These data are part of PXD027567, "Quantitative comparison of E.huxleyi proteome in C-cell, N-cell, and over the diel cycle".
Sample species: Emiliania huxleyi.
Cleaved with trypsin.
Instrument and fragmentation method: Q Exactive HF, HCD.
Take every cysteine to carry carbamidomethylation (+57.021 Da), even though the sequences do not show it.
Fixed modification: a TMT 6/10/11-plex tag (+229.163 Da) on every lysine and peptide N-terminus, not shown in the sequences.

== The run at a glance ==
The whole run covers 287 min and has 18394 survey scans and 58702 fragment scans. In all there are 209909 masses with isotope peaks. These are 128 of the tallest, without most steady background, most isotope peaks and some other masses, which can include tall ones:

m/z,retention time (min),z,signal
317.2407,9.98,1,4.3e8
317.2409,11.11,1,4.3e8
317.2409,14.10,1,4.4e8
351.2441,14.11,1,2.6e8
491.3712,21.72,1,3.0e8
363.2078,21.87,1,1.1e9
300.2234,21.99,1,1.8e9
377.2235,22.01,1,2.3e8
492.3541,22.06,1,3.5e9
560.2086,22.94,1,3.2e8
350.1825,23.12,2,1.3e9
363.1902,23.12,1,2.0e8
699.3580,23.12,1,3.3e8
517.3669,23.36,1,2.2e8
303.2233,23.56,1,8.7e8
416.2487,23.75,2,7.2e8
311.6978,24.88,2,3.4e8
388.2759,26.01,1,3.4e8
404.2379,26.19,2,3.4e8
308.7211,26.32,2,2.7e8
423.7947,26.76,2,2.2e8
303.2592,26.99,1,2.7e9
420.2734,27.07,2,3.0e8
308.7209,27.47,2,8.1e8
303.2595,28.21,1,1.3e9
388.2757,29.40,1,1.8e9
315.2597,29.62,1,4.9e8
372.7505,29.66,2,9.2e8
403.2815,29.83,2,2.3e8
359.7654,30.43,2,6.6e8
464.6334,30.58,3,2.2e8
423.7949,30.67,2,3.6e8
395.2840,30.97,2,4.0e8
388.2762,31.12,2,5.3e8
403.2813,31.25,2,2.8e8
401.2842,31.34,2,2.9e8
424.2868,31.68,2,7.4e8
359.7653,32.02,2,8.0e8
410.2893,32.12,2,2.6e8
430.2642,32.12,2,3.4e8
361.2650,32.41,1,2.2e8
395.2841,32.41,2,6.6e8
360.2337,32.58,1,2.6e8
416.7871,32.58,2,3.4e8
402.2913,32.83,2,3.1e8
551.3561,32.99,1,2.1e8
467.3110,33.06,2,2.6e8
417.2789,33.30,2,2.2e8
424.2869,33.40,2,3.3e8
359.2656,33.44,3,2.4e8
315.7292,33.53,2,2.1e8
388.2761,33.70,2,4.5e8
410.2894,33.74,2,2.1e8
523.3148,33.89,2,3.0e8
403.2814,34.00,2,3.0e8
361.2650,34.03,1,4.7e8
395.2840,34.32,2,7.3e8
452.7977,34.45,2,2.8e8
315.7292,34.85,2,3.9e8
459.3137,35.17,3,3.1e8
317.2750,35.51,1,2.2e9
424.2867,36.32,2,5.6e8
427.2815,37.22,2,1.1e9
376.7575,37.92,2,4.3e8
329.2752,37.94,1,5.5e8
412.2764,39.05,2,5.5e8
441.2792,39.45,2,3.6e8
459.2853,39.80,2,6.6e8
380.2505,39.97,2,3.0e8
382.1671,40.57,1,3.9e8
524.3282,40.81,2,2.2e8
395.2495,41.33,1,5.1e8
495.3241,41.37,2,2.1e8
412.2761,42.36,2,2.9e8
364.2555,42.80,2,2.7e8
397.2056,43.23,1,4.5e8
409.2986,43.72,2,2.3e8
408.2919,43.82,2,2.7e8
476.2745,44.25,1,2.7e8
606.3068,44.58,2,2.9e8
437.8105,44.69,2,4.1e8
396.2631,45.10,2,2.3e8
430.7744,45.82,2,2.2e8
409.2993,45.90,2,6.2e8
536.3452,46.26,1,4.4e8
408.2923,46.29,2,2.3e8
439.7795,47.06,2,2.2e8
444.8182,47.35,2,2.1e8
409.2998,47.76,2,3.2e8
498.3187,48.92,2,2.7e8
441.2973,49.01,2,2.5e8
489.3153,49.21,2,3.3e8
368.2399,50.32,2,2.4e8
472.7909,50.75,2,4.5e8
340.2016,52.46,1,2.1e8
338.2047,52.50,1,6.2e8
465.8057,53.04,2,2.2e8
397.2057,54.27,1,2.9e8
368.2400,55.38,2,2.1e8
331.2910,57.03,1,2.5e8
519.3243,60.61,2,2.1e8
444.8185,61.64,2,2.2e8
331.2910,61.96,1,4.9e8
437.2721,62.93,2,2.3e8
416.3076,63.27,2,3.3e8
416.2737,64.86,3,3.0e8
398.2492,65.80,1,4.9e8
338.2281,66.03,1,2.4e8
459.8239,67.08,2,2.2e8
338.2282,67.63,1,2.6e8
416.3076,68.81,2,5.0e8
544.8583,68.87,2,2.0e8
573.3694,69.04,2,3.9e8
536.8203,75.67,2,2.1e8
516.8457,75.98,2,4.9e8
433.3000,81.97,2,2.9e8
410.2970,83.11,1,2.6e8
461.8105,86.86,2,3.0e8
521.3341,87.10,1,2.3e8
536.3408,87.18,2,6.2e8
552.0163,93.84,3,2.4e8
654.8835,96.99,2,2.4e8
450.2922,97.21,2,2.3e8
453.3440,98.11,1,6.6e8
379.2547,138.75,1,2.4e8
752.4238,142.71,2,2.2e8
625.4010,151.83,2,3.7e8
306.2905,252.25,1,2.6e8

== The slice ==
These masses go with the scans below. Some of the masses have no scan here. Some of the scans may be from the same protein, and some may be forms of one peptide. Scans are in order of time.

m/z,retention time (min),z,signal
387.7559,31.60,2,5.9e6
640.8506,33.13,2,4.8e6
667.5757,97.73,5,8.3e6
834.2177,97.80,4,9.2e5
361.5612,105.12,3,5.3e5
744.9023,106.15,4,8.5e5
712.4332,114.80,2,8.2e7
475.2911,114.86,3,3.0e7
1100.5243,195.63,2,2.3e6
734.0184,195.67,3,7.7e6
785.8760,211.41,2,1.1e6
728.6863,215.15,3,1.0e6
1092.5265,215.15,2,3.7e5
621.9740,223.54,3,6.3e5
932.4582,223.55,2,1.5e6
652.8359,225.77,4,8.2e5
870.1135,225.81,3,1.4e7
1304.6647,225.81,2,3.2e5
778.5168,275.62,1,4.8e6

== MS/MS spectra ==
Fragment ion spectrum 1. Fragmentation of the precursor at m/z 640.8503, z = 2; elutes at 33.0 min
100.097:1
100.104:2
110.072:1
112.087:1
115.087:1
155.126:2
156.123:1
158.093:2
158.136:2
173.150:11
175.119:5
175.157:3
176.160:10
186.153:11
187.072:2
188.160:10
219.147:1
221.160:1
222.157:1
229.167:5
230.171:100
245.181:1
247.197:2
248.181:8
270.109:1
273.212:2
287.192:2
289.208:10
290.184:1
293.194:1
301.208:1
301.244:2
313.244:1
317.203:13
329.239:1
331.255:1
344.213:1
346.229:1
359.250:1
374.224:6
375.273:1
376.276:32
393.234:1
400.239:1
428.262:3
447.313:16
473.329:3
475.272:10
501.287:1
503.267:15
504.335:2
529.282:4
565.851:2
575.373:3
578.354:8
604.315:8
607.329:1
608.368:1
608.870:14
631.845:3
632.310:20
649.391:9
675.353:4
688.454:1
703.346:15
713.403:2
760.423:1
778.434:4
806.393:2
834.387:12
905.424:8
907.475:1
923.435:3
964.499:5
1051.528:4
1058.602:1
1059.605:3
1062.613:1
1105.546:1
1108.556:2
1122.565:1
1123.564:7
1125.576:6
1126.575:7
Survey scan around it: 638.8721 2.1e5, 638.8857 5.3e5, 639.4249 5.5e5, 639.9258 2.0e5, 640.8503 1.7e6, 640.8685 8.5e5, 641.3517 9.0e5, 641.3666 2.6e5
Identified fragments: y1 376.276; y2 447.313; y3 578.354; y4 649.391; y5 778.434; y6 907.475; y7 964.499; b1 317.203; b2 374.224; b3 503.267; b4 632.310; b5 703.346; b6 834.387; b7 905.424; y1-NH3 359.250; y5-H2O 760.423; a1 289.208; a2 346.229; a3 475.272; a4 604.315; a5 675.353; a6 806.393; precursor-H2O(2+) 631.845; whole tag 230.171
Proposed peptide: SGEEAMAK 0.99
From: fructose-bisphosphate aldolase (EMIHUDRAFT_436550, R1E5X1)

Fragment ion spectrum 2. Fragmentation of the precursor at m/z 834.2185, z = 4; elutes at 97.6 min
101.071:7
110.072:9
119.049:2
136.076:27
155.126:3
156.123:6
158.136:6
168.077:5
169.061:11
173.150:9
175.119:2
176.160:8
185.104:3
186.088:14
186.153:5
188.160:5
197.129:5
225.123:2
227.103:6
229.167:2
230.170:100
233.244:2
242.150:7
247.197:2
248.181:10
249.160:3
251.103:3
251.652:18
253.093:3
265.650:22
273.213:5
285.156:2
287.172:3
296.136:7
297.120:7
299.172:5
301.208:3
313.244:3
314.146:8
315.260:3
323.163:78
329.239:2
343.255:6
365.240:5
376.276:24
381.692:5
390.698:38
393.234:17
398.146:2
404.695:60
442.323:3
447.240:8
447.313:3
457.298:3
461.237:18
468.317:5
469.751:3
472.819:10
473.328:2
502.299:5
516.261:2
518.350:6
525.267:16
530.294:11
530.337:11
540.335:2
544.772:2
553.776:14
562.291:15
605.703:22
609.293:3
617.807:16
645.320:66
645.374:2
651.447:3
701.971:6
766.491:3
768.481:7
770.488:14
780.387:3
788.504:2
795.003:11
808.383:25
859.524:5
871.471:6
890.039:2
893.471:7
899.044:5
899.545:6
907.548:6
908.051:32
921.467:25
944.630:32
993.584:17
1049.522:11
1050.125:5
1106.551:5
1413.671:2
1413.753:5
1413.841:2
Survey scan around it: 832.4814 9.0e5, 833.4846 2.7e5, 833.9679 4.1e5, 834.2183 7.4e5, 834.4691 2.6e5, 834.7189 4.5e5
Identified fragments: y1 376.276; y4 944.630; y4(2+) 472.819; y5(2+) 651.447; y6(2+) 701.971; y6(3+) 468.317; y7(2+) 766.491; y8(2+) 795.003; y8(3+) 530.337; y9(2+) 859.524; y10(2+) 908.051; y10(3+) 605.703; y12(2+) 993.584; y13(2+) 1050.125; b1 393.234; b2 530.294; b2(2+) 265.650; b3 645.320; b3(2+) 323.163; b4 808.383; b4(2+) 404.695; b5 921.467; b5(2+) 461.237; b6 1049.522; b6(2+) 525.267; b7 1106.551; b7(2+) 553.776; b8(2+) 617.807; y10-H2O(2+) 899.044; y10-NH3(2+) 899.545; b6-H2O(2+) 516.261; b7-H2O(2+) 544.772; b8-NH3(2+) 609.293; a1 365.240; a2 502.299; a4 780.387; a5 893.471; int. QG 186.088; int. PE 227.103; int. LQ 242.150; int. HD 253.093; int. IGN 285.156; int. LQG 299.172; int. QGQ 314.146; int. GETK 645.374; int. PEGETK 871.471; immonium Q 101.071; immonium H 110.072; immonium Y 136.076; whole tag 230.170
Proposed peptide: YHDYLQGQIGNPEGETKPNKK picked at isotope +1 0.99
From: fructose-bisphosphate aldolase (EMIHUDRAFT_436550, R1E5X1)

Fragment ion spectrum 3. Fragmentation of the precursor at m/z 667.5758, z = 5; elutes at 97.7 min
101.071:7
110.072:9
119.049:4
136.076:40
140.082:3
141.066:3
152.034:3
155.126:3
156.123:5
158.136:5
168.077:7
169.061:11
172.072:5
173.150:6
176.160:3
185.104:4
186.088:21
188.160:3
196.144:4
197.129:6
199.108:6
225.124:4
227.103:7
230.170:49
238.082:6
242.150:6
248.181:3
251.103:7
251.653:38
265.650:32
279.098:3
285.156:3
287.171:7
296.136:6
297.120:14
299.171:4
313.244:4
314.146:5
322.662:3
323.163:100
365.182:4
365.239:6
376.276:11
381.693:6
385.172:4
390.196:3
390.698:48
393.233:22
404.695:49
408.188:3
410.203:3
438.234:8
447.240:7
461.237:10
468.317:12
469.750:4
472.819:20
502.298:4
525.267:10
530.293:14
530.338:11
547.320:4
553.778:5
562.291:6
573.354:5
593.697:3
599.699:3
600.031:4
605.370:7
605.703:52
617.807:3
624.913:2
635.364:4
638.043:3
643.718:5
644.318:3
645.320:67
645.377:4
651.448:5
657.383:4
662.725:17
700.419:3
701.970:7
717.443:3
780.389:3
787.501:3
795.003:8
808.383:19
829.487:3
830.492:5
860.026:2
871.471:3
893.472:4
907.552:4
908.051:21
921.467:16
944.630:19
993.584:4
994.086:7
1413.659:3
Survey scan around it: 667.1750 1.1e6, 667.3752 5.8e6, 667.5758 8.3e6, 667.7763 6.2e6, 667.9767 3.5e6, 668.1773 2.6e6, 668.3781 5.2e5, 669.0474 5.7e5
Identified fragments: y1 376.276; y4 944.630; y4(2+) 472.819; y5(2+) 651.448; y6(2+) 701.970; y6(3+) 468.317; y8(2+) 795.003; y8(3+) 530.338; y9(3+) 573.354; y10(2+) 908.051; y10(3+) 605.703; y11(3+) 643.718; y12(2+) 993.584; y12(3+) 662.725; y13(3+) 700.419; b1 393.233; b2 530.293; b2(2+) 265.650; b3 645.320; b3(2+) 323.163; b4 808.383; b4(2+) 404.695; b5 921.467; b5(2+) 461.237; b6(2+) 525.267; b7(2+) 553.778; b8(2+) 617.807; a1 365.239; a2 502.298; a4 780.389; a5 893.472; int. GN 172.072; int. QG 186.088; int. PE-CO 199.108; int. PE 227.103; int. LQ 242.150; int. DY-CO 251.103; int. DY 279.098; int. IGN 285.156; int. LQG 299.171; int. QGQ 314.146; int. GETK 645.377; int. PEGETK 871.471; immonium Q 101.071; immonium H 110.072; immonium Y 136.076; whole tag 230.170; y12(2+) isotope 994.086
Proposed peptide: YHDYLQGQIGNPEGETKPNKK picked at isotope +1 0.99
From: fructose-bisphosphate aldolase (EMIHUDRAFT_436550, R1E5X1)

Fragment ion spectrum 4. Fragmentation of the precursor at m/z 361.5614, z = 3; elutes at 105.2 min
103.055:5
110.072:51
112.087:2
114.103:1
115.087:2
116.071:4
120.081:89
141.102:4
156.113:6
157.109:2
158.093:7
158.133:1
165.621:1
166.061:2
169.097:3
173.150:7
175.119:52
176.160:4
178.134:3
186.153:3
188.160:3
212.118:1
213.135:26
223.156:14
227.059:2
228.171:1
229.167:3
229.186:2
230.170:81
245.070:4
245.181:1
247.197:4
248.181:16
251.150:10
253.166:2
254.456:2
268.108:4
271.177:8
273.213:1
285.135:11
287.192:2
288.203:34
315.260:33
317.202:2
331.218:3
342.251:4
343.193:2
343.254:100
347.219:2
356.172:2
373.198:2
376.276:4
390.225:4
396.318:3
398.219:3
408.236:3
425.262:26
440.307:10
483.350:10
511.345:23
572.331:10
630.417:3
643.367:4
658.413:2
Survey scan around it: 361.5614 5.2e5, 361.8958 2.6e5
Identified fragments: y1 175.119; y2 288.203; y3 425.262; y3(2+) 213.135; y4 572.331; y5 643.367; b1 343.254; b2 440.307; b3 511.345; b4 658.413; y1-H2O 157.109; y1-NH3 158.093; y2-NH3 271.177; y3-NH3 408.236; a1 315.260; a3 483.350; a4 630.417; int. PA-CO 141.102; int. PA 169.097; int. HI-CO 223.156; int. HI 251.150; int. FH 285.135; int. AFH 356.172; int. FHI 398.219; immonium H 110.072; immonium R-NH3 112.087; immonium F 120.081; whole tag 230.170
Proposed peptide: IPAFHIR 0.99
From: Serine aminopeptidase S33 domain-containing protein (EMIHUDRAFT_200267, R1DX05)

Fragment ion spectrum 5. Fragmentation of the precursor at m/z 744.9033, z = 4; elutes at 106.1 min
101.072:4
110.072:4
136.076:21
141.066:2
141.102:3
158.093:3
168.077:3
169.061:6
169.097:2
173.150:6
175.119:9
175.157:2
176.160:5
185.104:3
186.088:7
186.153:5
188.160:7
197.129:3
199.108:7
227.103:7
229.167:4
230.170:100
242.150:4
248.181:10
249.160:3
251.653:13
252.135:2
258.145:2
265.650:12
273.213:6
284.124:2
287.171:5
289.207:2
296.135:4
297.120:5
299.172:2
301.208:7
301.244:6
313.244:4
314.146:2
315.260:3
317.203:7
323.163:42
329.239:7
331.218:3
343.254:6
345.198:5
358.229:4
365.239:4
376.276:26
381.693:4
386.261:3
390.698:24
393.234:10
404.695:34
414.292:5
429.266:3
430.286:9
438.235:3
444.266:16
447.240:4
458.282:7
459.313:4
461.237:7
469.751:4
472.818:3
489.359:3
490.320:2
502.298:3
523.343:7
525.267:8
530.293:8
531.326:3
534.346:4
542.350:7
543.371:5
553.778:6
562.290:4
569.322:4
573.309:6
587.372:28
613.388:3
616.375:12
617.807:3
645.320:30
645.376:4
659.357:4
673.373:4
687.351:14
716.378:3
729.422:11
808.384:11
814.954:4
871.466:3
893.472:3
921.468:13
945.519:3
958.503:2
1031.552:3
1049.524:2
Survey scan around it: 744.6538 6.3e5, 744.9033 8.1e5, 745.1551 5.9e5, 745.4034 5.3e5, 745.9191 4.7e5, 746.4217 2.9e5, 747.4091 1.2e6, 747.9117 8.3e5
Identified fragments: y1 376.276; y2 490.320; y3 587.372; y4(2+) 472.818; y5(2+) 523.343; y7(2+) 616.375; y9(2+) 729.422; y11(2+) 814.954; b1 393.234; b2 530.293; b2(2+) 265.650; b3 645.320; b3(2+) 323.163; b4 808.384; b4(2+) 404.695; b5 921.468; b5(2+) 461.237; b6 1049.524; b6(2+) 525.267; b7(2+) 553.778; b8(2+) 617.807; a1 365.239; a2 502.298; a5 893.472; int. PEG 284.124; int. LQG 299.172; int. QGQ 314.146; int. GETK 645.376; immonium Q 101.072; immonium H 110.072; immonium Y 136.076; whole tag 230.170
Proposed peptide: YHDYLQGQIGNPEGETKPNK picked at isotope +1 0.99
From: fructose-bisphosphate aldolase (EMIHUDRAFT_436550, R1E5X1)

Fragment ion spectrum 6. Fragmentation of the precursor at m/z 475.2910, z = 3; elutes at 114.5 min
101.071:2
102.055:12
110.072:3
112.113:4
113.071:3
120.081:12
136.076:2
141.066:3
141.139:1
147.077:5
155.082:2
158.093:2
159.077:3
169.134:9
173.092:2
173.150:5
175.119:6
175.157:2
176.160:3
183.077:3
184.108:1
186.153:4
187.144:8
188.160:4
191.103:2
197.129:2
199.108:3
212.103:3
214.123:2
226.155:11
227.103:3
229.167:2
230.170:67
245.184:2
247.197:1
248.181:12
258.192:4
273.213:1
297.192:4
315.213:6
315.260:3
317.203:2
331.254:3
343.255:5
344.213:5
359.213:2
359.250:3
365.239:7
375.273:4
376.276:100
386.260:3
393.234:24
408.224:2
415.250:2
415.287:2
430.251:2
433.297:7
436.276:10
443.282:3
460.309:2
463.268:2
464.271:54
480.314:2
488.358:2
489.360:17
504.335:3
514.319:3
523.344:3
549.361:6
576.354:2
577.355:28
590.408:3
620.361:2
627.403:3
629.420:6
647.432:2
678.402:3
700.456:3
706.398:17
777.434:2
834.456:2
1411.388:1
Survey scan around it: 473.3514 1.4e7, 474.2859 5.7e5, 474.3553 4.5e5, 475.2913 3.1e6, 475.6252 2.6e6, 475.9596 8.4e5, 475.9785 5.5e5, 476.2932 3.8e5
Identified fragments: y1 376.276; y2 489.360; y2(2+) 245.184; y3 590.408; y4 647.432; b1 393.234; b2 464.271; b3 577.355; b4 706.398; b5 777.434; b6 834.456; y1-NH3 359.250; y4-H2O 629.420; y4-H2O(2+) 315.213; y5-H2O 700.456; y6-H2O(2+) 415.250; a1 365.239; a2 436.276; a3 549.361; a4 678.402; int. GT-H2O 141.066; int. GT 159.077; immonium E 102.055; immonium Y 136.076; whole tag 230.170
Proposed peptide: YAIEAGTIK 0.99
From: fructose-bisphosphate aldolase (EMIHUDRAFT_436550, R1E5X1)

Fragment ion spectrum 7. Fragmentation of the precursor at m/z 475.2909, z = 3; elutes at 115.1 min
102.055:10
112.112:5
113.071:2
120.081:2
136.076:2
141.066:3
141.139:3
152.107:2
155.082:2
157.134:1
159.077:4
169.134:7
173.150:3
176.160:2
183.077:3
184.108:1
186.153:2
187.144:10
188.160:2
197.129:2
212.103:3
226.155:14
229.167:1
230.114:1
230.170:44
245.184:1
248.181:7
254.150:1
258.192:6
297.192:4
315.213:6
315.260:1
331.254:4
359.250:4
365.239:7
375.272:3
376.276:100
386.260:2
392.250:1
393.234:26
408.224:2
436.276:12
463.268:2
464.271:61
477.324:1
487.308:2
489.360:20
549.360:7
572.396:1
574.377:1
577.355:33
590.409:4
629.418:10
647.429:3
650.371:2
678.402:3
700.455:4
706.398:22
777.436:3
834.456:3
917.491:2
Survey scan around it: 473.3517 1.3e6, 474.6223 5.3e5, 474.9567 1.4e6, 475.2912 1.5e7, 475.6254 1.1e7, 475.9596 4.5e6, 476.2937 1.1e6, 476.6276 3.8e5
Same precursor as scan 6. The peaks in common include scan 6's b4, b5, b6, y1, y2, y2(2+), y3 and y4.
Identified fragments: y1 376.276; y2 489.360; y2(2+) 245.184; y3 590.409; y4 647.429; b1 393.234; b2 464.271; b3 577.355; b4 706.398; b5 777.436; b6 834.456; y1-NH3 359.250; y3-H2O 572.396; y4-H2O 629.418; y4-H2O(2+) 315.213; y5-H2O 700.455; b7-H2O 917.491; a1 365.239; a2 436.276; a3 549.360; a4 678.402; int. GT-H2O 141.066; int. GT 159.077; int. AGT-H2O 212.103; int. AGT 230.114; immonium E 102.055; immonium Y 136.076; whole tag 230.170
Proposed peptide: YAIEAGTIK 0.99
From: fructose-bisphosphate aldolase (EMIHUDRAFT_436550, R1E5X1)

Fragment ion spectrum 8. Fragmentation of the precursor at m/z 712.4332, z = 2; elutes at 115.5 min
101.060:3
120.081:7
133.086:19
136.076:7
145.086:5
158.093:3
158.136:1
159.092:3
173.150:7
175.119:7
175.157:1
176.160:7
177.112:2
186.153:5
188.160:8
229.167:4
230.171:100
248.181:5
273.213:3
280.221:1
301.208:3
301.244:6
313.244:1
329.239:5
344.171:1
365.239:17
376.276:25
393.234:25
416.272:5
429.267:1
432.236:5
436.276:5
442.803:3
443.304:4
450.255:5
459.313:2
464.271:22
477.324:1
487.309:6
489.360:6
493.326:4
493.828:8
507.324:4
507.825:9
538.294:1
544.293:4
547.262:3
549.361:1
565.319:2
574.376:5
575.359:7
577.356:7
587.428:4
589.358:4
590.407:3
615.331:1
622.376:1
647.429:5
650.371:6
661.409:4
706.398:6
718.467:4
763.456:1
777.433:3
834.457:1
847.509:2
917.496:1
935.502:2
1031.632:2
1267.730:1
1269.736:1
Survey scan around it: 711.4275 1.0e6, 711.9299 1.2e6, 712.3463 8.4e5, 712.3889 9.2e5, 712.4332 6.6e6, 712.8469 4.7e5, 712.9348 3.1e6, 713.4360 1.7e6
The same neutral mass as scan 6, at another charge. Recurring here: scan 6's b3, b4, b5, b6, y1, y2, y3 and y4.
Identified fragments: y1 376.276; y2 489.360; y3 590.407; y4 647.429; y5 718.467; y6 847.509; y8 1031.632; b1 393.234; b2 464.271; b3 577.356; b4 706.398; b5 777.433; b6 834.457; b7 935.502; b7-H2O 917.496; a1 365.239; a2 436.276; a3 549.361; immonium Y 136.076; whole tag 230.171
Proposed peptide: YAIEAGTIK 0.99
From: fructose-bisphosphate aldolase (EMIHUDRAFT_436550, R1E5X1)

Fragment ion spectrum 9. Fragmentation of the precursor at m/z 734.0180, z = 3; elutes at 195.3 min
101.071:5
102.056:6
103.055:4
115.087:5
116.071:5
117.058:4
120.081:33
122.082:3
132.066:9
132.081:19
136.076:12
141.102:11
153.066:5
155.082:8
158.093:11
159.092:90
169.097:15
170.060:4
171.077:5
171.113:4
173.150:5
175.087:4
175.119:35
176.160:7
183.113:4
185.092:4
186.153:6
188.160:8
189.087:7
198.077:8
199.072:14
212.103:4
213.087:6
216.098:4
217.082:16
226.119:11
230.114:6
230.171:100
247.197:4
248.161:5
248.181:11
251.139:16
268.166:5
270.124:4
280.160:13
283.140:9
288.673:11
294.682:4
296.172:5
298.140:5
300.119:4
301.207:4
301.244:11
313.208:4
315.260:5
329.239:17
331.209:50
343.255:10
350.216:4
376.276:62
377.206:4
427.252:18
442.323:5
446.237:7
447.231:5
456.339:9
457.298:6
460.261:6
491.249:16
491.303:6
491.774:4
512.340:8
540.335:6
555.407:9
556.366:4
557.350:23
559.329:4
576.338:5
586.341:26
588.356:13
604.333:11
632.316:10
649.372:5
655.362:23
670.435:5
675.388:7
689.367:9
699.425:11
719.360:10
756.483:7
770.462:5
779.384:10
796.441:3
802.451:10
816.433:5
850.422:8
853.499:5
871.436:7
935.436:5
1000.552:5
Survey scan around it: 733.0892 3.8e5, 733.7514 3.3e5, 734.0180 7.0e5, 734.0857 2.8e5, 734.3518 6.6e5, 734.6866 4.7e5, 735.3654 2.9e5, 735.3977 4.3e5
Identified fragments: y1 175.119; y3 331.209; y4 446.237; y5 632.316; y6 779.384; y7 850.422; b1 377.206; b2 491.249; b3 604.333; b4 719.360; b6 935.436; y1-NH3 158.093; b2-CH4SO 427.252; b3-CH4SO 540.335; b4-CH4SO 655.362; b6-CH4SO 871.436; a3 576.338; immonium Q 101.071; immonium F 120.081; immonium W 159.092; whole tag 230.171
Proposed peptide: M[+15.9949]NIDTDTQWAFWDGVR 0.99
From: fructose-bisphosphate aldolase (EMIHUDRAFT_436550, R1E5X1)
Probable co-eluting peptide: VGAEIATELLPAESPDK/3 at m/z 733.42, with y1 376.276; b3 457.298; y2 491.303; b4 586.341; y3 588.356; y4 675.388; b5 699.425; b6 770.462; b8 1000.552

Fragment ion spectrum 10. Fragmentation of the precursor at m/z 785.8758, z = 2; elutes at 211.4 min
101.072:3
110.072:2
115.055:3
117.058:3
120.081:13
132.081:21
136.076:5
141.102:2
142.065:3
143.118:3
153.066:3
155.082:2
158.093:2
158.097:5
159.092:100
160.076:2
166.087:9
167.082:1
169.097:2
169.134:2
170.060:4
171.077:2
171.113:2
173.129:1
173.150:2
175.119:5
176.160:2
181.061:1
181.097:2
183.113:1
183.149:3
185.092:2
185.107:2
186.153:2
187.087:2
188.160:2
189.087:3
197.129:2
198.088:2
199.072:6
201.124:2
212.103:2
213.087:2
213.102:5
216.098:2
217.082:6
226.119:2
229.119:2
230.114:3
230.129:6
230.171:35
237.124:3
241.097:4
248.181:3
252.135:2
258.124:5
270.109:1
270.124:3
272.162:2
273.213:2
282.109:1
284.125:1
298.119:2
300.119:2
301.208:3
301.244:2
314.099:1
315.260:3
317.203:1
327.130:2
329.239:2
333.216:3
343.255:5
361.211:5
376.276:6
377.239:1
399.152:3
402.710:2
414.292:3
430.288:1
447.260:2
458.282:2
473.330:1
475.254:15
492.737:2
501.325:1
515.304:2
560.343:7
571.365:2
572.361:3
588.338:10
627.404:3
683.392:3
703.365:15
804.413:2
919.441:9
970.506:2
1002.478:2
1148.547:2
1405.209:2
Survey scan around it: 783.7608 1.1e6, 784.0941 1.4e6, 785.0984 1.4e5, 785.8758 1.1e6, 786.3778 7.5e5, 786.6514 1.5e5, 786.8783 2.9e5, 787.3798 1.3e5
Identified fragments: y1 166.087; y2 237.124; b1 361.211; b2 475.254; b3 588.338; b4 703.365; b5 804.413; b6 919.441; b8 1148.547; b7-H2O 1002.478; a1 333.216; a2 447.260; a3 560.343; int. DT-CO 189.087; int. DT-H2O 199.072; int. ID-CO 201.124; int. TQ-H2O 212.103; int. DT 217.082; int. ID 229.119; int. TQ 230.114; int. WA-CO 230.129; int. WA 258.124; immonium Q 101.072; immonium F 120.081; immonium W 159.092; whole tag 230.171
Proposed peptide: MNIDTDTQWAF 0.99
From: fructose-bisphosphate aldolase (EMIHUDRAFT_436550, R1E5X1)

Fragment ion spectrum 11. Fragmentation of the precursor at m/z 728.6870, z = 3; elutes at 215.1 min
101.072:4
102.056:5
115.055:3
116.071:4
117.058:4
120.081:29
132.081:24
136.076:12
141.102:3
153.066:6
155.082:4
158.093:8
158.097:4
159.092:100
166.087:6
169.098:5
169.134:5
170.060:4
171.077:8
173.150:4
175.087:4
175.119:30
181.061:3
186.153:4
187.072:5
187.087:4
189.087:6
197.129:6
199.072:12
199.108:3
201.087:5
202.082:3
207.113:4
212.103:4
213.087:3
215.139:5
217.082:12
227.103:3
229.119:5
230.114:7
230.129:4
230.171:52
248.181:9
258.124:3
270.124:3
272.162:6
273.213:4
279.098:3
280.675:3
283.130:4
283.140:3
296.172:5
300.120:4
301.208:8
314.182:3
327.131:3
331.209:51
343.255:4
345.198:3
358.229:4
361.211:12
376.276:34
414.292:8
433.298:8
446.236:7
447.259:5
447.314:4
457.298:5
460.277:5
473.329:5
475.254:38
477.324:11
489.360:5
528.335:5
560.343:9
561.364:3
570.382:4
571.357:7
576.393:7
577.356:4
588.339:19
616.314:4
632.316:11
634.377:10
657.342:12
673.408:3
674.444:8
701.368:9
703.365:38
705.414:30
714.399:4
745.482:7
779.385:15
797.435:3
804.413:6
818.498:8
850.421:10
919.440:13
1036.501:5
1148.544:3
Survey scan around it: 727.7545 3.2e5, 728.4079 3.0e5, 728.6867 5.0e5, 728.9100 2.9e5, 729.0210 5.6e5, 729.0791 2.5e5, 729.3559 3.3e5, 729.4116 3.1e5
Against scan 9, the neutral mass is about 15.99 Da lighter. Recurring here: that scan's y1, y3, y4, y5, y6 and y7. Moved by the same mass: scan 9's b1 to 361.211, b2 to 475.254, b3 to 588.339, b4 to 703.365, b6 to 919.440.
Identified fragments: y1 175.119; y3 331.209; y4 446.236; y5 632.316; y6 779.385; y7 850.421; y8 1036.501; b1 361.211; b2 475.254; b3 588.339; b4 703.365; b5 804.413; b6 919.440; b8 1148.544; y1-NH3 158.093; y3-NH3 314.182; a2 447.259; a3 560.343; int. DT-CO 189.087; int. DT-H2O 199.072; int. TQ-H2O 212.103; int. DT 217.082; int. ID 229.119; int. TQ 230.114; int. WA-CO 230.129; int. WA 258.124; immonium Q 101.072; immonium F 120.081; immonium W 159.092; whole tag 230.171
Proposed peptide: MNIDTDTQWAFWDGVR 0.99
From: fructose-bisphosphate aldolase (EMIHUDRAFT_436550, R1E5X1)

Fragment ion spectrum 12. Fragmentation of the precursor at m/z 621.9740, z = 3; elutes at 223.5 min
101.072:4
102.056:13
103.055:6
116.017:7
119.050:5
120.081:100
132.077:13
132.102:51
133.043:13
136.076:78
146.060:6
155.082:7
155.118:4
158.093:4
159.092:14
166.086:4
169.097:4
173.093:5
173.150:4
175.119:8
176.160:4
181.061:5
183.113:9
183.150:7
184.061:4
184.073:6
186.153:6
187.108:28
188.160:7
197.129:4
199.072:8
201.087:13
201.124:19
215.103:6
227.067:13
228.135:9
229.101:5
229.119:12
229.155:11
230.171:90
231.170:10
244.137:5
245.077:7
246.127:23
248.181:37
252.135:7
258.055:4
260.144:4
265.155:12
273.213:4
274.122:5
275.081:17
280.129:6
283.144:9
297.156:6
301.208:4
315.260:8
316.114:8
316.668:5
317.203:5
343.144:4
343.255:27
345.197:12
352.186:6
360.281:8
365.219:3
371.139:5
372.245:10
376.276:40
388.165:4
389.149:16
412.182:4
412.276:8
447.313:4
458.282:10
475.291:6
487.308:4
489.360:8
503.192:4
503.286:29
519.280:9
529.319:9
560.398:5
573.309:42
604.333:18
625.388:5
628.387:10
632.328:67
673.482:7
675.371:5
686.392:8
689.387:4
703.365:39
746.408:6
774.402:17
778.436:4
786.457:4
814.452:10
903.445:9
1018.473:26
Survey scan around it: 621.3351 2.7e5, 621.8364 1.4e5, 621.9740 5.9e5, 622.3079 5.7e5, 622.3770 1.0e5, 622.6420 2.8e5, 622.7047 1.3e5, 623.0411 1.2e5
Identified fragments: y1 132.102; y2 231.170; b1 343.255; b2 503.286; b3 632.328; b4 703.365; b5 774.402; b6 903.445; b7 1018.473; a1 315.260; a2 475.291; a3 604.333; a4 675.371; a5 746.408; int. AED 316.114; int. LNC 388.165; int. CID 389.149; int. DLNC 503.192; immonium E 102.056; immonium C(cam) 133.043; whole tag 230.171
Proposed peptide: LCEAAEDLNCIDVL 0.99
From: fructose-bisphosphate aldolase (EMIHUDRAFT_436550, R1E5X1)

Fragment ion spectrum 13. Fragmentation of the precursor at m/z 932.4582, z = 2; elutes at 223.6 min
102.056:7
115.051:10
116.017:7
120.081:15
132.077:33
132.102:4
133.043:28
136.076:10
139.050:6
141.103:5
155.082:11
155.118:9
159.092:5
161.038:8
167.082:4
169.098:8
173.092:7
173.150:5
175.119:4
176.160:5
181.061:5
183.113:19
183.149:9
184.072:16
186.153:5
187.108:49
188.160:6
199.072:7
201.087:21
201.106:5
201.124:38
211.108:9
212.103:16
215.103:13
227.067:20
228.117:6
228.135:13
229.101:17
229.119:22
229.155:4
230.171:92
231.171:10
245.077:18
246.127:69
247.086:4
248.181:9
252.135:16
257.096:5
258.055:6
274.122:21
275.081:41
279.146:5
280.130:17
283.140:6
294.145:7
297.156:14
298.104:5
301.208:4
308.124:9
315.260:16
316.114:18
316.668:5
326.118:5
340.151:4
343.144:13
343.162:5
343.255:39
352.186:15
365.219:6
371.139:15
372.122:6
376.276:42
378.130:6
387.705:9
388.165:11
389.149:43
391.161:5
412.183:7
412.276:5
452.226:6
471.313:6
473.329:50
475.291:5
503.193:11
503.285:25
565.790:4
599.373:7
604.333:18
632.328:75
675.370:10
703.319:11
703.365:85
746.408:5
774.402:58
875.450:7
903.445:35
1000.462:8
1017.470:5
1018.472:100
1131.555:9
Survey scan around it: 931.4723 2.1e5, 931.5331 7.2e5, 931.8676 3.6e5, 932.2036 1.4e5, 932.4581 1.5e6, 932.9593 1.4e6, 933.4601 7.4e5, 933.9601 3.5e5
The same neutral mass as scan 12, at another charge and at about the same time. Recurring here: that scan's b2, b3, b4, b5, b6, b7, y1 and y2.
Identified fragments: y1 132.102; y2 231.171; b1 343.255; b2 503.285; b3 632.328; b4 703.365; b5 774.402; b6 903.445; b7 1018.472; b8 1131.555; b7-H2O 1000.462; a1 315.260; a2 475.291; a3 604.333; a4 675.370; a5 746.408; a6 875.450; int. AED-H2O 298.104; int. AED 316.114; int. DLN 343.162; int. LNC 388.165; int. CID 389.149; int. DLNC 503.193; immonium E 102.056; immonium C(cam) 133.043; whole tag 230.171
Proposed peptide: LCEAAEDLNCIDVL 0.99
From: fructose-bisphosphate aldolase (EMIHUDRAFT_436550, R1E5X1)

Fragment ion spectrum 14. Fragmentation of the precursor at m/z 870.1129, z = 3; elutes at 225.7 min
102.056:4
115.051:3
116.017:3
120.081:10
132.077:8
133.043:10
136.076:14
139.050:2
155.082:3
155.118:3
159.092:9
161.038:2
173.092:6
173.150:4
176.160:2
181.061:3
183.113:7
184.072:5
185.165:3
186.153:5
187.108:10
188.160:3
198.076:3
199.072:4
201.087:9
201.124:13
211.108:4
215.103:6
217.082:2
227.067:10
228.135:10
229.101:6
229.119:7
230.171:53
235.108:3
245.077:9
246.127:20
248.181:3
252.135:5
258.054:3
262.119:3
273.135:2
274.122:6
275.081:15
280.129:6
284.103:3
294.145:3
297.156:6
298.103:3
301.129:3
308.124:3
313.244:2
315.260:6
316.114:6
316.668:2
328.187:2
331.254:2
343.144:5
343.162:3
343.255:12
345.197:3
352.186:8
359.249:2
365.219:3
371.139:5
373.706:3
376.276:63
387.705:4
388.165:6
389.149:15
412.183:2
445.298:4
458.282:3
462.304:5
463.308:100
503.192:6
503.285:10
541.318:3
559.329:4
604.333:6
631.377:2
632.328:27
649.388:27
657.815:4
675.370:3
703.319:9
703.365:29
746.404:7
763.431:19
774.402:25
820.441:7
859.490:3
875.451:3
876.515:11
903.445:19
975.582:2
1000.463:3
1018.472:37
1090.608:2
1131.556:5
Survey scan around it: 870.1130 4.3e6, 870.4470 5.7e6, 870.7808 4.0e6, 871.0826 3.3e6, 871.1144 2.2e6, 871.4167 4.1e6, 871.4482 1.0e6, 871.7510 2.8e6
Against scan 13, this peptide measures about 744.42 Da heavier. The peaks in common include that scan's b1, b2, b3, b4, b5, b6, b7 and b8. Shifted by that mass: that scan's y1 to 876.515 (y5 here), y2 to 975.582 (y6 here).
Identified fragments: y1 376.276; y2 463.308; y3 649.388; y4 763.431; y5 876.515; y6 975.582; y7 1090.608; b1 343.255; b2 503.285; b3 632.328; b4 703.365; b5 774.402; b6 903.445; b7 1018.472; b8 1131.556; y1-NH3 359.249; y2-H2O 445.298; y3-H2O 631.377; y4-NH3 746.404; y4-NH3(2+) 373.706; y5-NH3 859.490; b7-H2O 1000.463; a1 315.260; a3 604.333; a4 675.370; a6 875.451; int. EA-CO 173.092; int. DV-CO 187.108; int. EA 201.087; int. DL-CO 201.124; int. DV 215.103; int. ED-CO 217.082; int. ED-H2O 227.067; int. LN 228.135; int. DL 229.119; int. ED 245.077; int. CI-CO 246.127; int. NW-CO 273.135; int. CI 274.122; int. NC 275.081; int. AED-H2O 298.103; int. NW 301.129; int. AED 316.114; int. IDV 328.187; int. DLN 343.162; int. LNC 388.165; int. CID 389.149; int. DLNC 503.192; immonium E 102.056; immonium C(cam) 133.043; immonium W 159.092; whole tag 230.171
Proposed peptide: LCEAAEDLNCIDVLNWSK 0.99
From: fructose-bisphosphate aldolase (EMIHUDRAFT_436550, R1E5X1)

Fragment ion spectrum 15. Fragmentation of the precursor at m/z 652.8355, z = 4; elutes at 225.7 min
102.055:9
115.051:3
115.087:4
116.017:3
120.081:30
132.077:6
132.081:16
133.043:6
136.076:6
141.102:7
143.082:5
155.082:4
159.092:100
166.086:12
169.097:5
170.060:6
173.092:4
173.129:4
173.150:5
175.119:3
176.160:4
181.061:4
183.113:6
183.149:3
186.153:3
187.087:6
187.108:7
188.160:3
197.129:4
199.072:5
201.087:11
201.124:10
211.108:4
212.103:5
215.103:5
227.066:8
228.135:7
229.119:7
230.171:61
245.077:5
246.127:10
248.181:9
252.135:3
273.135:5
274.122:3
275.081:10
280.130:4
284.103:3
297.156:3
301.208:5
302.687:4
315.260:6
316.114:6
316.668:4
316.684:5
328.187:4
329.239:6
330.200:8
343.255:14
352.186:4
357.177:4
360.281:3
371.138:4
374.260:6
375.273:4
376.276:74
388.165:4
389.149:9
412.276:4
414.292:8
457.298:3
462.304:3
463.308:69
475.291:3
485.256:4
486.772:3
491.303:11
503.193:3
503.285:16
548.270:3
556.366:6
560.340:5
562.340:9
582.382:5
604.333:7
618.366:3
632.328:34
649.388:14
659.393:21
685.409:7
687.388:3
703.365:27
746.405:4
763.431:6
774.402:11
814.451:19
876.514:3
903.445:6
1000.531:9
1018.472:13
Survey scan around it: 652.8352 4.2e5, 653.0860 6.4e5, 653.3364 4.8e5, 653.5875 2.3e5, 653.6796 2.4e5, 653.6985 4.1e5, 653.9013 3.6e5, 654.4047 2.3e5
Same neutral mass as scan 14, in a different charge state and at about the same time. The peaks in common include that scan's b5, b6, b7, y1, y2, y3, y4 and y5.
Identified fragments: y1 376.276; y2 463.308; y3 649.388; y4 763.431; y5 876.514; b1 343.255; b2 503.285; b3 632.328; b4 703.365; b5 774.402; b6 903.445; b7 1018.472; y3-NH3(2+) 316.684; y4-NH3 746.405; a1 315.260; a2 475.291; a3 604.333; int. AA-CO 115.087; int. AA 143.082; int. EA-CO 173.092; int. DV-CO 187.108; int. EA 201.087; int. DL-CO 201.124; int. DV 215.103; int. ED-H2O 227.066; int. LN 228.135; int. DL 229.119; int. ED 245.077; int. CI-CO 246.127; int. CI 274.122; int. NC 275.081; int. AED 316.114; int. IDV 328.187; int. LNC 388.165; int. CID 389.149; int. DLNC 503.193; immonium E 102.055; immonium C(cam) 133.043; immonium W 159.092; whole tag 230.171
Proposed peptide: LCEAAEDLNCIDVLNWSK 0.99
From: fructose-bisphosphate aldolase (EMIHUDRAFT_436550, R1E5X1)

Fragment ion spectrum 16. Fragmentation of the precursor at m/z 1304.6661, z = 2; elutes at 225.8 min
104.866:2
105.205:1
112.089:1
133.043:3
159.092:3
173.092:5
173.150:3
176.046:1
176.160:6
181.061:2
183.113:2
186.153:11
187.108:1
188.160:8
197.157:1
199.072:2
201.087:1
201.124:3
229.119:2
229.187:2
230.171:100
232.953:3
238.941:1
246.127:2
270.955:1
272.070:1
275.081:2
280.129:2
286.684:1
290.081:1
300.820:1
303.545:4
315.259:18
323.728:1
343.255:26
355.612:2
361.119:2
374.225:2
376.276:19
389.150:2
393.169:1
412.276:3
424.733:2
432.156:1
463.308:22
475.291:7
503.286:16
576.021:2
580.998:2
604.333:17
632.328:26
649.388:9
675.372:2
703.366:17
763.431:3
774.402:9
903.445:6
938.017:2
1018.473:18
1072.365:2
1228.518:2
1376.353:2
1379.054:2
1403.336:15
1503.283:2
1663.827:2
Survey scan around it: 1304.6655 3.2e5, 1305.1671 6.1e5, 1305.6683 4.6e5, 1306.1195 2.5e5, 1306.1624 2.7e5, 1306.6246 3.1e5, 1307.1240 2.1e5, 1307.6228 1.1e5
Same neutral mass as scan 14, in a different charge state and at about the same time. The peaks in common include that scan's b4, b5, b6, b7, y1, y2, y3 and y4.
Identified fragments: y1 376.276; y2 463.308; y3 649.388; y4 763.431; b1 343.255; b2 503.286; b3 632.328; b4 703.366; b5 774.402; b6 903.445; b7 1018.473; a1 315.259; a2 475.291; a3 604.333; a4 675.372; int. EA-CO 173.092; int. EA 201.087; int. DL-CO 201.124; int. DL 229.119; int. CE-H2O 272.070; int. NC 275.081; int. CE 290.081; int. CEA 361.119; int. CID 389.150; int. CEAA 432.156; immonium C(cam) 133.043; immonium W 159.092; whole tag 230.171
Proposed peptide: LCEAAEDLNCIDVLNWSK 0.99
From: fructose-bisphosphate aldolase (EMIHUDRAFT_436550, R1E5X1)

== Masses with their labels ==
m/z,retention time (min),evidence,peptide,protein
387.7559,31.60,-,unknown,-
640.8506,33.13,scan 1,SGEEAMAK,fructose-bisphosphate aldolase (R1E5X1)
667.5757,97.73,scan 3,YHDYLQGQIGNPEGETKPNKK picked at isotope +1,fructose-bisphosphate aldolase (R1E5X1)
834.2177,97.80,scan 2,YHDYLQGQIGNPEGETKPNKK picked at isotope +1,fructose-bisphosphate aldolase (R1E5X1)
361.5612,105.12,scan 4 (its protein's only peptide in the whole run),IPAFHIR,Serine aminopeptidase S33 domain-containing protein (R1DX05) (rests on one peptide)
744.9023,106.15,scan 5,YHDYLQGQIGNPEGETKPNK picked at isotope +1,fructose-bisphosphate aldolase (R1E5X1)
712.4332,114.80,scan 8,YAIEAGTIK,fructose-bisphosphate aldolase (R1E5X1)
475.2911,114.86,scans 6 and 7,YAIEAGTIK,fructose-bisphosphate aldolase (R1E5X1)
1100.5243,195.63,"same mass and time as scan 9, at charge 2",M[+15.9949]NIDTDTQWAFWDGVR,fructose-bisphosphate aldolase (R1E5X1)
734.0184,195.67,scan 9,M[+15.9949]NIDTDTQWAFWDGVR,fructose-bisphosphate aldolase (R1E5X1)
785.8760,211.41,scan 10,MNIDTDTQWAF,fructose-bisphosphate aldolase (R1E5X1)
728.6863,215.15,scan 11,MNIDTDTQWAFWDGVR,fructose-bisphosphate aldolase (R1E5X1)
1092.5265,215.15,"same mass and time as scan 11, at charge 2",MNIDTDTQWAFWDGVR,fructose-bisphosphate aldolase (R1E5X1)
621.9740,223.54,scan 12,LCEAAEDLNCIDVL,fructose-bisphosphate aldolase (R1E5X1)
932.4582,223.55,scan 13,LCEAAEDLNCIDVL,fructose-bisphosphate aldolase (R1E5X1)
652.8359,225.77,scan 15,LCEAAEDLNCIDVLNWSK,fructose-bisphosphate aldolase (R1E5X1)
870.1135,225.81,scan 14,LCEAAEDLNCIDVLNWSK,fructose-bisphosphate aldolase (R1E5X1)
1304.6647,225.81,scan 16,LCEAAEDLNCIDVLNWSK,fructose-bisphosphate aldolase (R1E5X1)
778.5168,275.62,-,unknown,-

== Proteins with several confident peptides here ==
- Scans 1, 2, 3, 5, 6, 7, 8, 9, 10, 11, 12, 13, 14, 15 and 16: 8 peptides of fructose-bisphosphate aldolase (EMIHUDRAFT_436550, R1E5X1). These scans cover residues 305-329, 335-355, 365-372 and 374-391 of its 391 residues.